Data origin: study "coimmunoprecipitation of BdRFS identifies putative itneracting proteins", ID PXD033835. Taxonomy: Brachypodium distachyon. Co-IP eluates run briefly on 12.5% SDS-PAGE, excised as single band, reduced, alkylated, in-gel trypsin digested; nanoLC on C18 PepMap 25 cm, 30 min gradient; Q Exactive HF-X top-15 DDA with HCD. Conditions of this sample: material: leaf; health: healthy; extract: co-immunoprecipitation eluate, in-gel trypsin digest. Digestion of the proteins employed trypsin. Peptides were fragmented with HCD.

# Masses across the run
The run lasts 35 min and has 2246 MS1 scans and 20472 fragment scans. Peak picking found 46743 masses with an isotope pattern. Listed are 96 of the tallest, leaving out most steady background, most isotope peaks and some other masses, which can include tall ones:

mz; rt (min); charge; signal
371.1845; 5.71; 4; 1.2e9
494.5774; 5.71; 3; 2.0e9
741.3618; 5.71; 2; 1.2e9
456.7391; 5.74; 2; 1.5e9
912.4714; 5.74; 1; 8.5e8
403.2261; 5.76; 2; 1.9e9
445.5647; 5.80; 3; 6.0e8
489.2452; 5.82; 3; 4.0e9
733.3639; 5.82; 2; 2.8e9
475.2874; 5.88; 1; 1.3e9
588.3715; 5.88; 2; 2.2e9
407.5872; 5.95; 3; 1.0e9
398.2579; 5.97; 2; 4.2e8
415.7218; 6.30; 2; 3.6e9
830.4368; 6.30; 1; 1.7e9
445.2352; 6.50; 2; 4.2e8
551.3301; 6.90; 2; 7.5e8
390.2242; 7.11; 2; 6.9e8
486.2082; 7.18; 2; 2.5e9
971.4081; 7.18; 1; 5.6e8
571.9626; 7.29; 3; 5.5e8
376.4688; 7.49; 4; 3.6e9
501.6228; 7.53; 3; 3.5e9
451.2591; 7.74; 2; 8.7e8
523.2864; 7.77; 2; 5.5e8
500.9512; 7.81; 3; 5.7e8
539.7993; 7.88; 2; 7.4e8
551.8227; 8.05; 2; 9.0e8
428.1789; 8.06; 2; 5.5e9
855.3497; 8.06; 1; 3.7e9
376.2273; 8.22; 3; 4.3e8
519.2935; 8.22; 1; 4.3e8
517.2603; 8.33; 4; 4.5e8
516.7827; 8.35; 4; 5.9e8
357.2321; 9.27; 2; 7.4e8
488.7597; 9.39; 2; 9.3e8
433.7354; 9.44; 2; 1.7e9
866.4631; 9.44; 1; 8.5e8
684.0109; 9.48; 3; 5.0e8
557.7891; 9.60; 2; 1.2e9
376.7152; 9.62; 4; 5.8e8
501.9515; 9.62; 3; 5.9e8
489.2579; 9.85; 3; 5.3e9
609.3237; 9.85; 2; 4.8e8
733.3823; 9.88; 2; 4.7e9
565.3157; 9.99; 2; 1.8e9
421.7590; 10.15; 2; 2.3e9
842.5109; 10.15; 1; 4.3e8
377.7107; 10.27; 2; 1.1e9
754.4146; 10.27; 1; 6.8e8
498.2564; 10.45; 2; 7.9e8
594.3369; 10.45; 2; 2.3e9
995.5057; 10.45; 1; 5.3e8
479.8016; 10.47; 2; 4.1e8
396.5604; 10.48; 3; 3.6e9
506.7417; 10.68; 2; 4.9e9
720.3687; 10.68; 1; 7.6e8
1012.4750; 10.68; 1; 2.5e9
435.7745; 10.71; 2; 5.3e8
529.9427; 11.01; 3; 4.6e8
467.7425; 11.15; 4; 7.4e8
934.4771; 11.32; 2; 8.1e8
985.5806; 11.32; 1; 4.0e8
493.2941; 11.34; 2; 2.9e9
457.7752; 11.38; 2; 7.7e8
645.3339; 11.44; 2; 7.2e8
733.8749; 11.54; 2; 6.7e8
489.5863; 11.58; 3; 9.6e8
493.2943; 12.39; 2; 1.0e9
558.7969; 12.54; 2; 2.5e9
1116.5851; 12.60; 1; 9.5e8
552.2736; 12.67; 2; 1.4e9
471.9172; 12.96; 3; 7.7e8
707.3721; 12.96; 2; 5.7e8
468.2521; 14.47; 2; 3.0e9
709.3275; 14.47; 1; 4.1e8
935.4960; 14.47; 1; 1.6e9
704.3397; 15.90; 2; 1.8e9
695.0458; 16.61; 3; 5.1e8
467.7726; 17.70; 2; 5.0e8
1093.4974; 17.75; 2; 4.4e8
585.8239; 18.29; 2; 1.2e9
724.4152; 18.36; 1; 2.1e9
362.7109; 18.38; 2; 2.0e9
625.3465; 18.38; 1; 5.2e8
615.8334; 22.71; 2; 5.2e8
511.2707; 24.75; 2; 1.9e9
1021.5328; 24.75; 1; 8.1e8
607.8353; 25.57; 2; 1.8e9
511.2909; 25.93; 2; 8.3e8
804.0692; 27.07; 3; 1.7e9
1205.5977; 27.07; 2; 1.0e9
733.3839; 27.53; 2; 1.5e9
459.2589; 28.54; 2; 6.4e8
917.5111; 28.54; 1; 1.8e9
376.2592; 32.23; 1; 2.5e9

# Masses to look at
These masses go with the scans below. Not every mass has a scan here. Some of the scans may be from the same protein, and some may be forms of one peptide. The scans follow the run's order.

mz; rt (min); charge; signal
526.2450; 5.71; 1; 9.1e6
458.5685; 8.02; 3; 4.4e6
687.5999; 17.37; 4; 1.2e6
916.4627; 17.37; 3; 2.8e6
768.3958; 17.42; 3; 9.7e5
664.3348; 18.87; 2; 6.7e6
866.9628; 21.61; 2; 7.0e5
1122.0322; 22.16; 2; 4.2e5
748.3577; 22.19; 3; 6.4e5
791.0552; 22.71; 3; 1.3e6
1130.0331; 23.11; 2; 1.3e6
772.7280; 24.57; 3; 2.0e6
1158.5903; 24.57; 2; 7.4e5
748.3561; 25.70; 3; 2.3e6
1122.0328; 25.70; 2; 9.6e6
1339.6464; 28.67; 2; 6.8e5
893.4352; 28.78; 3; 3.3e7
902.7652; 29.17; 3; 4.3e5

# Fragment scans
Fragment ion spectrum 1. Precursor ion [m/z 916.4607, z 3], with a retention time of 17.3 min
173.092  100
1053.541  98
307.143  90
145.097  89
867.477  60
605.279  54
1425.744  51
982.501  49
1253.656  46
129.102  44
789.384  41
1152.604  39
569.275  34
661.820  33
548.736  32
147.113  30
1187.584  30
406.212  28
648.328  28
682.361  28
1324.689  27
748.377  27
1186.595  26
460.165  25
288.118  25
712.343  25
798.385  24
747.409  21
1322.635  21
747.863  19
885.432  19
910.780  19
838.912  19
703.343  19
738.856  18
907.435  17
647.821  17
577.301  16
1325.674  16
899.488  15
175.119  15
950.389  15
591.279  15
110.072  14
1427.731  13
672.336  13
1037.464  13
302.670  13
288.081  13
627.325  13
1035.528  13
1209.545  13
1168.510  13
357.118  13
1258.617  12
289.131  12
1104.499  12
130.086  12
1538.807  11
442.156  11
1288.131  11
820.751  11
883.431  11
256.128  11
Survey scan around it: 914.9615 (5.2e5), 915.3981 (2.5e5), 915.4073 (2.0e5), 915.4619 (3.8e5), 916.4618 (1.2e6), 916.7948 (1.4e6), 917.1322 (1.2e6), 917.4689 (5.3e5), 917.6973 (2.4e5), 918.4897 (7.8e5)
Fragment ions: 173.09 is b2, 1053.54 is y9, 307.14 is y2, 145.10 is a2, 867.48 is y7, 605.28 is b12^2, 1425.74 is y13, 982.50 is y8, 1253.66 is y11, 129.10 is y1-H2O, 789.38 is b16-H2O^2, 1152.60 is y10, 569.28 is y4, 661.82 is b13^2, 548.74 is b11^2, 147.11 is y1, 406.21 is y3, 682.36 is y5, 1324.69 is y12, 460.17 is b5, 288.12 is b3, 712.34 is b14^2, 798.39 is b16^2, 1322.64 is b13, 747.86 is b15^2, 910.78 is prec-NH3^3, 838.91 is b17-H2O^2, 703.34 is b14-H2O^2, 738.86 is b15-H2O^2, 950.39 is b10-H2O, 110.07 is Imm-H, 288.08 is internal DGD, 627.33 is y11^2, 1035.53 is y9-H2O, 1209.55 is b12, 289.13 is y2-H2O, 130.09 is y1-NH3, 1538.81 is y14, 442.16 is b5-H2O, 1288.13 is y24^2, 820.75 is y23^3, 883.43 is b18^2
Peptide call: TADGDEGGKHQLITATVADGKLYVC[Carbamidomethyl]K [0.99]
Protein: 23 kDa subunit of oxygen evolving system of photosystem II (LOC100827919, I1H3Y8)

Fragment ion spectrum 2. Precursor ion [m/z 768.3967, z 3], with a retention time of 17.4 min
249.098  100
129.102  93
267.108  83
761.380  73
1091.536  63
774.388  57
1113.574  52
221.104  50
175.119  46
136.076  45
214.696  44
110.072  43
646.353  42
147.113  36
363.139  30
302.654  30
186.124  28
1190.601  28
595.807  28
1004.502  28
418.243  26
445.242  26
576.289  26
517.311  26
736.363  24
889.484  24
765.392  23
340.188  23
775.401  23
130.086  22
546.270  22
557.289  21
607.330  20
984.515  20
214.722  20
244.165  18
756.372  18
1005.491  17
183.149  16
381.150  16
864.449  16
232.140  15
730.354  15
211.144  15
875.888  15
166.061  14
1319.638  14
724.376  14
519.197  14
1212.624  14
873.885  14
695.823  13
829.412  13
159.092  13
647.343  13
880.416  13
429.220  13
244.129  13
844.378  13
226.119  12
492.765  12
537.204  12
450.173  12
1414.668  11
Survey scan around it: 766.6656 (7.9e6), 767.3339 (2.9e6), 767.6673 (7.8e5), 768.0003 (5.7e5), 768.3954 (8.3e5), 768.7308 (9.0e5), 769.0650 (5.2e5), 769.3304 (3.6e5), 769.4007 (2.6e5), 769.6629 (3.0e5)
Fragment ions: 761.38 is y7, 1091.54 is y10, 774.39 is b7, 1113.57 is b10, 175.12 is y1, 646.35 is y6, 1190.60 is y11, 595.81 is y11^2, 1004.50 is y9, 418.24 is y4, 445.24 is y8^2, 576.29 is b5, 517.31 is y5, 889.48 is y8, 765.39 is y14^2, 340.19 is internal PLE, 546.27 is y10^2, 557.29 is b10^2, 984.52 is b9, 756.37 is b7-H2O, 183.15 is internal PL-CO, 864.45 is y16^2, 232.14 is y2, 211.14 is internal PL, 1319.64 is y12, 1212.62 is b11, 829.41 is b15^2, 429.22 is b4, 244.13 is internal DK, 492.77 is b9^2
Peptide call: ASNRFPTPLEVSDKDEVSVGR [0.99]
Protein: aspartate-semialdehyde dehydrogenase (LOC100826805, I1GN20)

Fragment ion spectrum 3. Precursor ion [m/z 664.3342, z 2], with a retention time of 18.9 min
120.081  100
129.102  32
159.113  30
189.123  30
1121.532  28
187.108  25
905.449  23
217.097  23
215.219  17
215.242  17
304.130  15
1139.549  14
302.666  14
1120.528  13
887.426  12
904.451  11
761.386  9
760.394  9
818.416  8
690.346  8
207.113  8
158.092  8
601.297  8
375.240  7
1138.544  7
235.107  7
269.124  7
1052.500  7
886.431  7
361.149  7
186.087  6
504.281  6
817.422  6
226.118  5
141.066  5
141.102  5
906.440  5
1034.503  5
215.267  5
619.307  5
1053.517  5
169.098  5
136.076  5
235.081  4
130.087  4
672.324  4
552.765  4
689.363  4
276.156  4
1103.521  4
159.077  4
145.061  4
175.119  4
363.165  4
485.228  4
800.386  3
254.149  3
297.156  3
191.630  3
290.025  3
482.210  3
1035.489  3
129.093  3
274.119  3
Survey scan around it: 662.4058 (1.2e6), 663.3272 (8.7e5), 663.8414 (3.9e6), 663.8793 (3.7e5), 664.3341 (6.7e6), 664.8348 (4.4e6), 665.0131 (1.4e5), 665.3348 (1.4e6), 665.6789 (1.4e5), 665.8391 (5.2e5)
Fragment ions: 120.08 is Imm-F, 159.11 is internal SV-CO, 189.12 is y2, 1121.53 is b11-H2O, 187.11 is internal SV, 905.45 is b9, 217.10 is internal SF-H2O, 1139.55 is b11, 887.43 is b9-H2O, 761.39 is b7, 818.42 is b8, 690.35 is b6, 207.11 is internal SF-CO, 601.30 is b5-H2O, 375.24 is b3, 235.11 is internal SF, 1052.50 is b10, 504.28 is b4, 1034.50 is b10-H2O, 619.31 is b5, 169.10 is internal SV-H2O, 672.32 is b6-H2O, 276.16 is y3, 145.06 is internal GS, 363.17 is internal AGSF, 800.39 is b8-H2O, 1035.49 is b10-NH3
Peptide call: KFVEN[Deamidated]AAGSFSVA [0.95]
Protein: 23 kDa subunit of oxygen evolving system of photosystem II (LOC100827919, I1H3Y8)

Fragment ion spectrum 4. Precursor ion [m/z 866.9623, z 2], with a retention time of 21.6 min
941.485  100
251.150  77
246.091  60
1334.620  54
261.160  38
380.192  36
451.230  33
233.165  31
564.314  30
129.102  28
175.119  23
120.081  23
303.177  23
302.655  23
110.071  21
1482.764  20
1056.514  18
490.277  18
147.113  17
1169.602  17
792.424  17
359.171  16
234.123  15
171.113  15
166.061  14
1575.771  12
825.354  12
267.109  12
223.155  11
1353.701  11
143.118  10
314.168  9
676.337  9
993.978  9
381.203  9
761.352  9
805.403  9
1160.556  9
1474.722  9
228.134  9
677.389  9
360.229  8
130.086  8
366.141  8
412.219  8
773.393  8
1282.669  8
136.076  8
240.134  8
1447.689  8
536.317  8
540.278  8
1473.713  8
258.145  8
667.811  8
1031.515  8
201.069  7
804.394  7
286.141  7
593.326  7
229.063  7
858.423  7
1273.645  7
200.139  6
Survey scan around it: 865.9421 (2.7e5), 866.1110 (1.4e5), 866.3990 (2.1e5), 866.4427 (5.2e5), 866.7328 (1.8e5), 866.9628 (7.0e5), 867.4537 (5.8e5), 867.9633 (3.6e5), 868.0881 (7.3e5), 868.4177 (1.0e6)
Fragment ions: 941.49 is y9, 251.15 is b2, 380.19 is b3, 451.23 is b4, 564.31 is b5, 175.12 is y1, 120.08 is Imm-F, 110.07 is Imm-H, 1482.76 is y14, 1056.51 is y10, 490.28 is y4, 1169.60 is y11, 792.42 is b7, 267.11 is internal HE, 223.16 is a2, 314.17 is internal EAL, 773.39 is y7, 1282.67 is y12, 536.32 is a5
Peptide call: LHEALLDPAGPEPFAR [0.99]
Protein: Uncharacterized protein (LOC100826776, I1IE48)

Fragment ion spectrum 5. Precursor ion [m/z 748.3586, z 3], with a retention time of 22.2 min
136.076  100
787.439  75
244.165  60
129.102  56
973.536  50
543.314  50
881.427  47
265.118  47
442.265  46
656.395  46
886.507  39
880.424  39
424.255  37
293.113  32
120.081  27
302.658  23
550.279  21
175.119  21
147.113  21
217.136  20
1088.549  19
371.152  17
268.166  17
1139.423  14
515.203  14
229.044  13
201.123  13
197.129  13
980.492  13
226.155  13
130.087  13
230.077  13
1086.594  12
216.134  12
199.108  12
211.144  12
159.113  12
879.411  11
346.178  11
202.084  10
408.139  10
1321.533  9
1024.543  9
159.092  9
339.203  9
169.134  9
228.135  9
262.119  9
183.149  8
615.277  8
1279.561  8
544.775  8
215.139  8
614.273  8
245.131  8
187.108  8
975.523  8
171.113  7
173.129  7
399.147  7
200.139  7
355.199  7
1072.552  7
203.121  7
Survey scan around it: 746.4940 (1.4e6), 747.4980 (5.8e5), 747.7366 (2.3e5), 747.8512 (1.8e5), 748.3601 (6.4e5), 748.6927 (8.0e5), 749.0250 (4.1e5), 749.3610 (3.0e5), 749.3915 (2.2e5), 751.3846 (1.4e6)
Fragment ions: 136.08 is Imm-Y, 787.44 is y7, 244.17 is y2, 129.10 is y1-H2O, 973.54 is y9, 543.31 is y5, 265.12 is a2, 442.27 is y4, 656.40 is y6, 886.51 is y8, 424.26 is y4-H2O, 293.11 is b2, 120.08 is Imm-F, 147.11 is y1, 217.14 is internal MI-CO, 1139.42 is b10-H2O, 201.12 is internal LS, 197.13 is internal IT-H2O, 226.16 is y2-H2O, 130.09 is y1-NH3, 230.08 is internal DN, 199.11 is internal TP, 159.11 is internal SV-CO, 346.18 is internal MIT, 202.08 is internal SN, 408.14 is b3, 228.14 is internal NL, 262.12 is internal NF, 215.14 is internal IT, 245.13 is internal MI, 187.11 is internal SV, 171.11 is internal TP-CO, 173.13 is internal LS-CO, 200.14 is internal NL-CO
Peptide call: YEDNFDATSNLSVMITPTPK [0.99]
Protein: 23 kDa subunit of oxygen evolving system of photosystem II (LOC100827919, I1H3Y8)

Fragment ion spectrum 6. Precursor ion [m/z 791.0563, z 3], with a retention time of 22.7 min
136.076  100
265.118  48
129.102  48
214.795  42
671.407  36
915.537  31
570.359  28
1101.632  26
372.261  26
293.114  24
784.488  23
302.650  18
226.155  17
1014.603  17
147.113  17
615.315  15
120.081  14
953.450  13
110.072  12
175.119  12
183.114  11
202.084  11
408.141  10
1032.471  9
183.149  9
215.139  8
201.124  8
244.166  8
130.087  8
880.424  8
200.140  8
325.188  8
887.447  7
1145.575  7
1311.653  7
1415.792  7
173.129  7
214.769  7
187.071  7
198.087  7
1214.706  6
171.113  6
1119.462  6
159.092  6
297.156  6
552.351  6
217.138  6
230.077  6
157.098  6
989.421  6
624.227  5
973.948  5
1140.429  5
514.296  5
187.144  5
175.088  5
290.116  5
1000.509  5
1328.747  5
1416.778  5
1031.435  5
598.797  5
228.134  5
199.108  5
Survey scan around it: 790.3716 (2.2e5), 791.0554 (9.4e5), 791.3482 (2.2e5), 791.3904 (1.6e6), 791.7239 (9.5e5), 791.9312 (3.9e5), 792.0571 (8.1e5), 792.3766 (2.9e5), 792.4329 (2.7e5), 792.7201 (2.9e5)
Against scan 5, this peptide measures about 128.09 Da heavier. Shared peaks include scan 5's b2, b3 and y1. Moved by the same mass: that scan's y2 to 372.26 (y3 here), y4 to 570.36 (y5 here), y5 to 671.41 (y6 here), y6 to 784.49 (y7 here), y7 to 915.54 (y8 here).
Fragment ions: 136.08 is Imm-Y, 265.12 is a2, 129.10 is y1-H2O, 671.41 is y6, 915.54 is y8, 570.36 is y5, 1101.63 is y10, 372.26 is y3, 293.11 is b2, 784.49 is y7, 226.16 is internal PK, 1014.60 is y9, 147.11 is y1, 120.08 is Imm-F, 183.11 is internal LS-H2O, 202.08 is internal SN, 408.14 is b3, 215.14 is internal IT, 201.12 is internal LS, 130.09 is y1-NH3, 200.14 is internal NL-CO, 1415.79 is y13, 173.13 is internal LS-CO, 187.07 is internal DA, 1214.71 is y11, 171.11 is internal TP-CO, 552.35 is y5-H2O, 230.08 is internal DN, 187.14 is internal IT-CO, 1328.75 is y12, 228.13 is internal NL, 199.11 is internal TP
Peptide call: YEDNFDATSNLSVMITPTPKK [0.99]
Protein: 23 kDa subunit of oxygen evolving system of photosystem II (LOC100827919, I1H3Y8)

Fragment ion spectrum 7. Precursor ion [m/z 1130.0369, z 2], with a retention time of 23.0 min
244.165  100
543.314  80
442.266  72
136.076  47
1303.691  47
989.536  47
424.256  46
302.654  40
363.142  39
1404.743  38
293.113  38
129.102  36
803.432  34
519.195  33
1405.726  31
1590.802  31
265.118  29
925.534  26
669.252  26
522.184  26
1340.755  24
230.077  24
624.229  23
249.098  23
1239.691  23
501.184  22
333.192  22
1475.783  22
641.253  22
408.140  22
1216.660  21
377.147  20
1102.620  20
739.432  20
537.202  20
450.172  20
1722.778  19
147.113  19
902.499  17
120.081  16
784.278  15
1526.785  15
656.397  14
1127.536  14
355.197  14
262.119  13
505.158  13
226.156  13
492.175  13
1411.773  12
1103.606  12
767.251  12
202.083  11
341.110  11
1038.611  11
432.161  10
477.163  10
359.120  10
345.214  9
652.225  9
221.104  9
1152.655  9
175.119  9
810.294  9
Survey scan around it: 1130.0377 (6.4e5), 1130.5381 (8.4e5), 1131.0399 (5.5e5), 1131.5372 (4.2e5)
Relative to scan 5, this peptide measures about 16.01 Da heavier. Shared peaks include scan 5's b2, b3, y1, y2, y4, y5 and y6. Moved by the same mass: scan 5's y7 to 803.43, y8 to 902.50, y9 to 989.54.
Fragment ions: 244.17 is y2, 543.31 is y5, 442.27 is y4, 136.08 is Imm-Y, 1303.69 is y12, 989.54 is y9, 424.26 is y4-H2O, 1404.74 is y13, 293.11 is b2, 129.10 is y1-H2O, 803.43 is y7, 1590.80 is y15, 265.12 is a2, 925.53 is y9-CH4SO, 669.25 is b5, 522.18 is b4, 230.08 is internal DN, 1239.69 is y12-CH4SO, 1475.78 is y14, 641.25 is a5, 408.14 is b3, 1216.66 is y11, 377.15 is internal DNF, 1102.62 is y10, 739.43 is y7-CH4SO, 147.11 is y1, 902.50 is y8, 120.08 is Imm-F, 784.28 is b6, 656.40 is y6, 262.12 is internal NF, 505.16 is b4-NH3, 226.16 is y2-H2O, 492.18 is internal DNFD, 1411.77 is y14-CH4SO, 767.25 is b6-NH3, 202.08 is internal SN, 341.11 is internal EDN-H2O, 359.12 is internal EDN, 345.21 is y3, 652.23 is b5-NH3, 1152.66 is y11-CH4SO
Peptide call: YEDNFDATSNLSVM[Oxidation]ITPTPK [0.99]
Protein: 23 kDa subunit of oxygen evolving system of photosystem II (LOC100827919, I1H3Y8)

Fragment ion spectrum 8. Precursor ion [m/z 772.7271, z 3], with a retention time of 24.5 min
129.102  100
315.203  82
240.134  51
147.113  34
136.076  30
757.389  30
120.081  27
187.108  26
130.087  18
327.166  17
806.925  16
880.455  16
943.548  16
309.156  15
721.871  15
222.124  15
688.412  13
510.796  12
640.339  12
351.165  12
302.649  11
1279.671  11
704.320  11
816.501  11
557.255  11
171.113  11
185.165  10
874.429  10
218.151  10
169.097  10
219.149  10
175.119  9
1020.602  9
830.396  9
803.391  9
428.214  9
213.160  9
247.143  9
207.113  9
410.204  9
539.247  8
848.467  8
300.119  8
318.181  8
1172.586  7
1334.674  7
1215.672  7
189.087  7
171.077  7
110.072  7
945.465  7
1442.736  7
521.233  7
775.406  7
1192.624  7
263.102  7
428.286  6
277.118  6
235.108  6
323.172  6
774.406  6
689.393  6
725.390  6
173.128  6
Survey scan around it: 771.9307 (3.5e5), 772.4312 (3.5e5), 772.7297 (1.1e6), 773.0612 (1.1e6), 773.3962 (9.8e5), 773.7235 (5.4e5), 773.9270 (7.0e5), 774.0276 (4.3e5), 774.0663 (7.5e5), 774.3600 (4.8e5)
Fragment ions: 129.10 is y1-H2O, 315.20 is y3, 240.13 is b2, 147.11 is y1, 136.08 is Imm-Y, 757.39 is y14^2, 120.08 is Imm-F, 130.09 is y1-NH3, 327.17 is b3, 806.93 is y15^2, 880.46 is y16^2, 309.16 is b3-H2O, 721.87 is y13^2, 222.12 is b2-H2O, 688.41 is y6, 510.80 is y9^2, 640.34 is y12^2, 1279.67 is y12, 704.32 is b6, 816.50 is y7, 557.26 is b5, 171.11 is internal VA, 874.43 is b8, 218.15 is y2, 169.10 is internal PA, 219.15 is internal FV-CO, 803.39 is b7, 428.21 is b4, 247.14 is internal FV, 207.11 is internal AY-CO, 410.20 is b4-H2O, 539.25 is b5-H2O, 318.18 is internal FVA, 1215.67 is y12-CH4SO, 189.09 is internal ST, 171.08 is internal ST-H2O, 1442.74 is y13, 428.29 is y4, 277.12 is internal EF, 235.11 is internal AY, 725.39 is y14-CH4SO^2
Peptide call: [Gln->pyro-Glu]-QKSTEFVAYSGDGFKLM[Oxidation]IPAK [0.99]
Protein: 23 kDa subunit of oxygen evolving system of photosystem II (LOC100827919, I1H3Y8)

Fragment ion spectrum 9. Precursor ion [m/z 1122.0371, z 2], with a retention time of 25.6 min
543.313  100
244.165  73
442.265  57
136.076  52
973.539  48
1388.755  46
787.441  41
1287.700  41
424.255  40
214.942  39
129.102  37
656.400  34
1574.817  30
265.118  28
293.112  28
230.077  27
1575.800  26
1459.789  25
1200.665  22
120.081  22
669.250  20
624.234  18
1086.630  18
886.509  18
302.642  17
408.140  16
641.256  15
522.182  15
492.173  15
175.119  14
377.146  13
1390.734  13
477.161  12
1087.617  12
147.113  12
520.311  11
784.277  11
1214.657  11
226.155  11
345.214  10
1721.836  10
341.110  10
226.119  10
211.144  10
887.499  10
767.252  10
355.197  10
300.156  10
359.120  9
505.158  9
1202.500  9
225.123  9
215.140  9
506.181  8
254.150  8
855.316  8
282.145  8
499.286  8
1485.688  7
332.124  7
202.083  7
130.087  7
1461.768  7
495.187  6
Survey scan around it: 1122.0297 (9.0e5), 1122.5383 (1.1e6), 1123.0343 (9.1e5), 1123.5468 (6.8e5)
The same neutral mass as scan 5, in a different charge state, but 3 min later. Recurring here: that scan's y1, y2, y4, y5, y6, y7, y8 and y9.
Fragment ions: 543.31 is y5, 244.17 is y2, 442.27 is y4, 136.08 is Imm-Y, 973.54 is y9, 1388.76 is y13, 787.44 is y7, 1287.70 is y12, 424.26 is y4-H2O, 129.10 is y1-H2O, 656.40 is y6, 1574.82 is y15, 265.12 is a2, 293.11 is b2, 230.08 is internal DN, 1459.79 is y14, 1200.67 is y11, 120.08 is Imm-F, 669.25 is b5, 1086.63 is y10, 886.51 is y8, 408.14 is b3, 641.26 is a5, 522.18 is b4, 492.17 is internal DNFD, 377.15 is internal DNF, 147.11 is y1, 784.28 is b6, 226.16 is y2-H2O, 345.21 is y3, 341.11 is internal EDN-H2O, 767.25 is b6-NH3, 300.16 is internal TPT, 359.12 is internal EDN, 505.16 is b4-NH3, 215.14 is internal IT, 855.32 is b7, 282.15 is internal TPT-H2O, 202.08 is internal SN, 130.09 is y1-NH3
Peptide call: YEDNFDATSNLSVMITPTPK [0.99]
Protein: 23 kDa subunit of oxygen evolving system of photosystem II (LOC100827919, I1H3Y8)

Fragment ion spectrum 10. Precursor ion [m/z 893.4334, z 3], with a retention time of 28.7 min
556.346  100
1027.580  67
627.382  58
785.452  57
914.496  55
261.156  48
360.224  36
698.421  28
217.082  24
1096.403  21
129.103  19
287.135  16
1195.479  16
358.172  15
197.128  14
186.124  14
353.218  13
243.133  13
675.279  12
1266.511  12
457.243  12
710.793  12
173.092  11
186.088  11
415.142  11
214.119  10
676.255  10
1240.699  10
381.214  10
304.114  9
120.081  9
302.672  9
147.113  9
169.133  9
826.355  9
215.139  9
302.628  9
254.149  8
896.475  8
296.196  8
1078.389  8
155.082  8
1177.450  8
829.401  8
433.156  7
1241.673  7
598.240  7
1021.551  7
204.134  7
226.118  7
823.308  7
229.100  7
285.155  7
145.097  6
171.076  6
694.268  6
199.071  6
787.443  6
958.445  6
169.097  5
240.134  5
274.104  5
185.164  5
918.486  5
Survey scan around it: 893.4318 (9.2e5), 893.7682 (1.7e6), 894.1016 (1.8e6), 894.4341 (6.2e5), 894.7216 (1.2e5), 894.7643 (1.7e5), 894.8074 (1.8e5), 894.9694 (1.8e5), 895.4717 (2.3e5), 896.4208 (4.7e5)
Fragment ions: 556.35 is y6, 1027.58 is y11, 627.38 is y7, 785.45 is y9, 914.50 is y10, 261.16 is y3, 360.22 is y4, 698.42 is y8, 217.08 is b2, 1096.40 is b11, 129.10 is y1-H2O, 287.14 is internal TAN, 1195.48 is b12, 358.17 is internal ATAN, 197.13 is internal PV, 186.12 is y2-H2O, 353.22 is internal PVVG, 243.13 is internal LE, 1266.51 is b13, 173.09 is internal AT, 186.09 is internal AN, 415.14 is b4-H2O, 214.12 is internal NV, 676.26 is b7-H2O, 1240.70 is y13, 304.11 is b3, 120.08 is Imm-F, 147.11 is y1, 169.13 is internal PV-CO, 215.14 is internal LE-CO, 896.48 is y10-H2O, 296.20 is internal PVV, 1078.39 is b11-H2O, 155.08 is internal AT-H2O, 433.16 is b4, 204.13 is y2, 823.31 is b8, 285.16 is internal ANV, 145.10 is internal AT-CO, 694.27 is b7, 199.07 is b2-H2O, 169.10 is internal AP, 240.13 is internal AAP, 274.10 is internal SEG
Peptide call: TDSEGGFESDAVATANVLESAAPVVGGK [0.99]
Protein: 23 kDa subunit of oxygen evolving system of photosystem II (LOC100827919, I1H3Y8)

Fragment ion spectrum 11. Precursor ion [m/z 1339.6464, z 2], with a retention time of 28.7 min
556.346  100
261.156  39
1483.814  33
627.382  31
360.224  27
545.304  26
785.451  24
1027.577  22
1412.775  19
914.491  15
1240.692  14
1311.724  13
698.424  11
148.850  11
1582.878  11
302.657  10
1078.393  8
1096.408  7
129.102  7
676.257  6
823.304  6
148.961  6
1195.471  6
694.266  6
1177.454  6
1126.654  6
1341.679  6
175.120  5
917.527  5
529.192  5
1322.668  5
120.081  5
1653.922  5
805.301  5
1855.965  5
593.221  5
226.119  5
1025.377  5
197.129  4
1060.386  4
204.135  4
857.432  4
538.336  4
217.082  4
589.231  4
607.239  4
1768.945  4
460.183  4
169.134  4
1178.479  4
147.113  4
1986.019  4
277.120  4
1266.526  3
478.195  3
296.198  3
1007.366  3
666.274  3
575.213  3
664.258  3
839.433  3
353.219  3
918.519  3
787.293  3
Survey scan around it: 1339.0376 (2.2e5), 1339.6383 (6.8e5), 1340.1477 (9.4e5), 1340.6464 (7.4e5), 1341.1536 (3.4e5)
The same neutral mass as scan 10, in a different charge state and at about the same time. The peaks in common include that scan's y4, y6, y7, y8, y9, y10, y11 and y13.
Fragment ions: 556.35 is y6, 261.16 is y3, 1483.81 is y16, 627.38 is y7, 360.22 is y4, 785.45 is y9, 1027.58 is y11, 1412.78 is y15, 914.49 is y10, 1240.69 is y13, 1311.72 is y14, 698.42 is y8, 1582.88 is y17, 1078.39 is b11-H2O, 1096.41 is b11, 129.10 is y1-H2O, 676.26 is b7-H2O, 823.30 is b8, 1195.47 is b12, 694.27 is b7, 1177.45 is b12-H2O, 1126.65 is y12, 529.19 is b6-H2O, 120.08 is Imm-F, 1653.92 is y18, 805.30 is b8-H2O, 1855.97 is y20, 1025.38 is b10, 197.13 is internal PV, 204.14 is y2, 217.08 is b2, 1768.95 is y19, 169.13 is internal PV-CO, 147.11 is y1, 277.12 is internal FE, 296.20 is internal PVV, 1007.37 is b10-H2O, 666.27 is a7, 353.22 is internal PVVG
Peptide call: TDSEGGFESDAVATANVLESAAPVVGGK [0.99]
Protein: 23 kDa subunit of oxygen evolving system of photosystem II (LOC100827919, I1H3Y8)

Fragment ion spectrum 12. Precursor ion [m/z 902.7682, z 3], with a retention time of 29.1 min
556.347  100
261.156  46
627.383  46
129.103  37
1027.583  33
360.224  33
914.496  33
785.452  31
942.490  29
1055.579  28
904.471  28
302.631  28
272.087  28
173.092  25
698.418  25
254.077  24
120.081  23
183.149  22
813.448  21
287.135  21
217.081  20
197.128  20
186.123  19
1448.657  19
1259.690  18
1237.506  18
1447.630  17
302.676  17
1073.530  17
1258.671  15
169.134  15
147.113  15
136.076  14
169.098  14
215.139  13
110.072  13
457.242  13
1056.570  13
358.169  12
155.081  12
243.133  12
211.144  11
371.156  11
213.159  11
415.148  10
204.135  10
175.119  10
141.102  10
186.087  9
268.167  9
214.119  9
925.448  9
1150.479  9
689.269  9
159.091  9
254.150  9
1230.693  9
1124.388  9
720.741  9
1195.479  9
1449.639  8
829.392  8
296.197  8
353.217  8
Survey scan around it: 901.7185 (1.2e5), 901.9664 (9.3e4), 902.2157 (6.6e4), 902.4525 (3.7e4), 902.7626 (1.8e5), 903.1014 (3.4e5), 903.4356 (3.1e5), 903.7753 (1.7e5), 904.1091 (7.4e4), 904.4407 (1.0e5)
Fragment ions: 556.35 is y6, 261.16 is y3, 627.38 is y7, 129.10 is y1-H2O, 1027.58 is y11, 360.22 is y4, 914.50 is y10, 785.45 is y9, 942.49 is y20^2, 698.42 is y8, 120.08 is Imm-F, 217.08 is b2, 186.12 is y2-H2O, 147.11 is y1, 415.15 is b4-H2O, 204.14 is y2, 268.17 is internal APV, 214.12 is internal VGG, 1195.48 is b12, 296.20 is internal PVV, 353.22 is internal PVVG
Peptide call: TDSEGGFESDAVAT[Formyl]ANVLESAAPVVGGK [0.15]; else TDSEGGFES[Formyl]DAVATANVLESAAPVVGGK [0.10]; else TDSEGGFESDAVATANVLES[Formyl]AAPVVGGK [0.10]; else none of these [0.65]
The fragments leave the site open.
Protein: 23 kDa subunit of oxygen evolving system of photosystem II (LOC100827919, I1H3Y8), if the peptide is right

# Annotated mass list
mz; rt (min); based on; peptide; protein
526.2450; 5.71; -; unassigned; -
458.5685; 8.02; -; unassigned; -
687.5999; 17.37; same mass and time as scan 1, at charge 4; TADGDEGGKHQLITATVADGKLYVC[Carbamidomethyl]K; 23 kDa subunit of oxygen evolving system of photosystem II (I1H3Y8)
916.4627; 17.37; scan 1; TADGDEGGKHQLITATVADGKLYVC[Carbamidomethyl]K; 23 kDa subunit of oxygen evolving system of photosystem II (I1H3Y8)
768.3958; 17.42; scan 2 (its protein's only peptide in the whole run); ASNRFPTPLEVSDKDEVSVGR; aspartate-semialdehyde dehydrogenase (I1GN20) (rests on one peptide)
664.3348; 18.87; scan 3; KFVEN[Deamidated]AAGSFSVA; 23 kDa subunit of oxygen evolving system of photosystem II (I1H3Y8)
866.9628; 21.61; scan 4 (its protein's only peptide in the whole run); LHEALLDPAGPEPFAR; Uncharacterized protein (I1IE48) (rests on one peptide)
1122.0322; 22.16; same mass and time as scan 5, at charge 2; YEDNFDATSNLSVMITPTPK; 23 kDa subunit of oxygen evolving system of photosystem II (I1H3Y8)
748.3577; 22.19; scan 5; YEDNFDATSNLSVMITPTPK; 23 kDa subunit of oxygen evolving system of photosystem II (I1H3Y8)
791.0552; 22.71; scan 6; YEDNFDATSNLSVMITPTPKK; 23 kDa subunit of oxygen evolving system of photosystem II (I1H3Y8)
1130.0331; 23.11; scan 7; YEDNFDATSNLSVM[Oxidation]ITPTPK; 23 kDa subunit of oxygen evolving system of photosystem II (I1H3Y8)
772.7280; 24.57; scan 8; [Gln->pyro-Glu]-QKSTEFVAYSGDGFKLM[Oxidation]IPAK; 23 kDa subunit of oxygen evolving system of photosystem II (I1H3Y8)
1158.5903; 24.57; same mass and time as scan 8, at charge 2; [Gln->pyro-Glu]-QKSTEFVAYSGDGFKLM[Oxidation]IPAK; 23 kDa subunit of oxygen evolving system of photosystem II (I1H3Y8)
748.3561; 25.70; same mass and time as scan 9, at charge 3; YEDNFDATSNLSVMITPTPK; 23 kDa subunit of oxygen evolving system of photosystem II (I1H3Y8)
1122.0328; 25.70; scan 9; YEDNFDATSNLSVMITPTPK; 23 kDa subunit of oxygen evolving system of photosystem II (I1H3Y8)
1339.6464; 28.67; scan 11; TDSEGGFESDAVATANVLESAAPVVGGK; 23 kDa subunit of oxygen evolving system of photosystem II (I1H3Y8)
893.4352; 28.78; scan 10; TDSEGGFESDAVATANVLESAAPVVGGK; 23 kDa subunit of oxygen evolving system of photosystem II (I1H3Y8)
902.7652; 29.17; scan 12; TDSEGGFESDAVAT[Formyl]ANVLESAAPVVGGK (only a guess); 23 kDa subunit of oxygen evolving system of photosystem II (I1H3Y8), if the peptide is right

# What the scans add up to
- Scans 1, 3, 5, 6, 7, 8, 9, 10 and 11: 6 peptides of 23 kDa subunit of oxygen evolving system of photosystem II (LOC100827919, I1H3Y8). These scans cover residues 80-100, 116-136, 164-191, 202-227 and 241-253 of its 253 residues. Scan 12 may belong here too.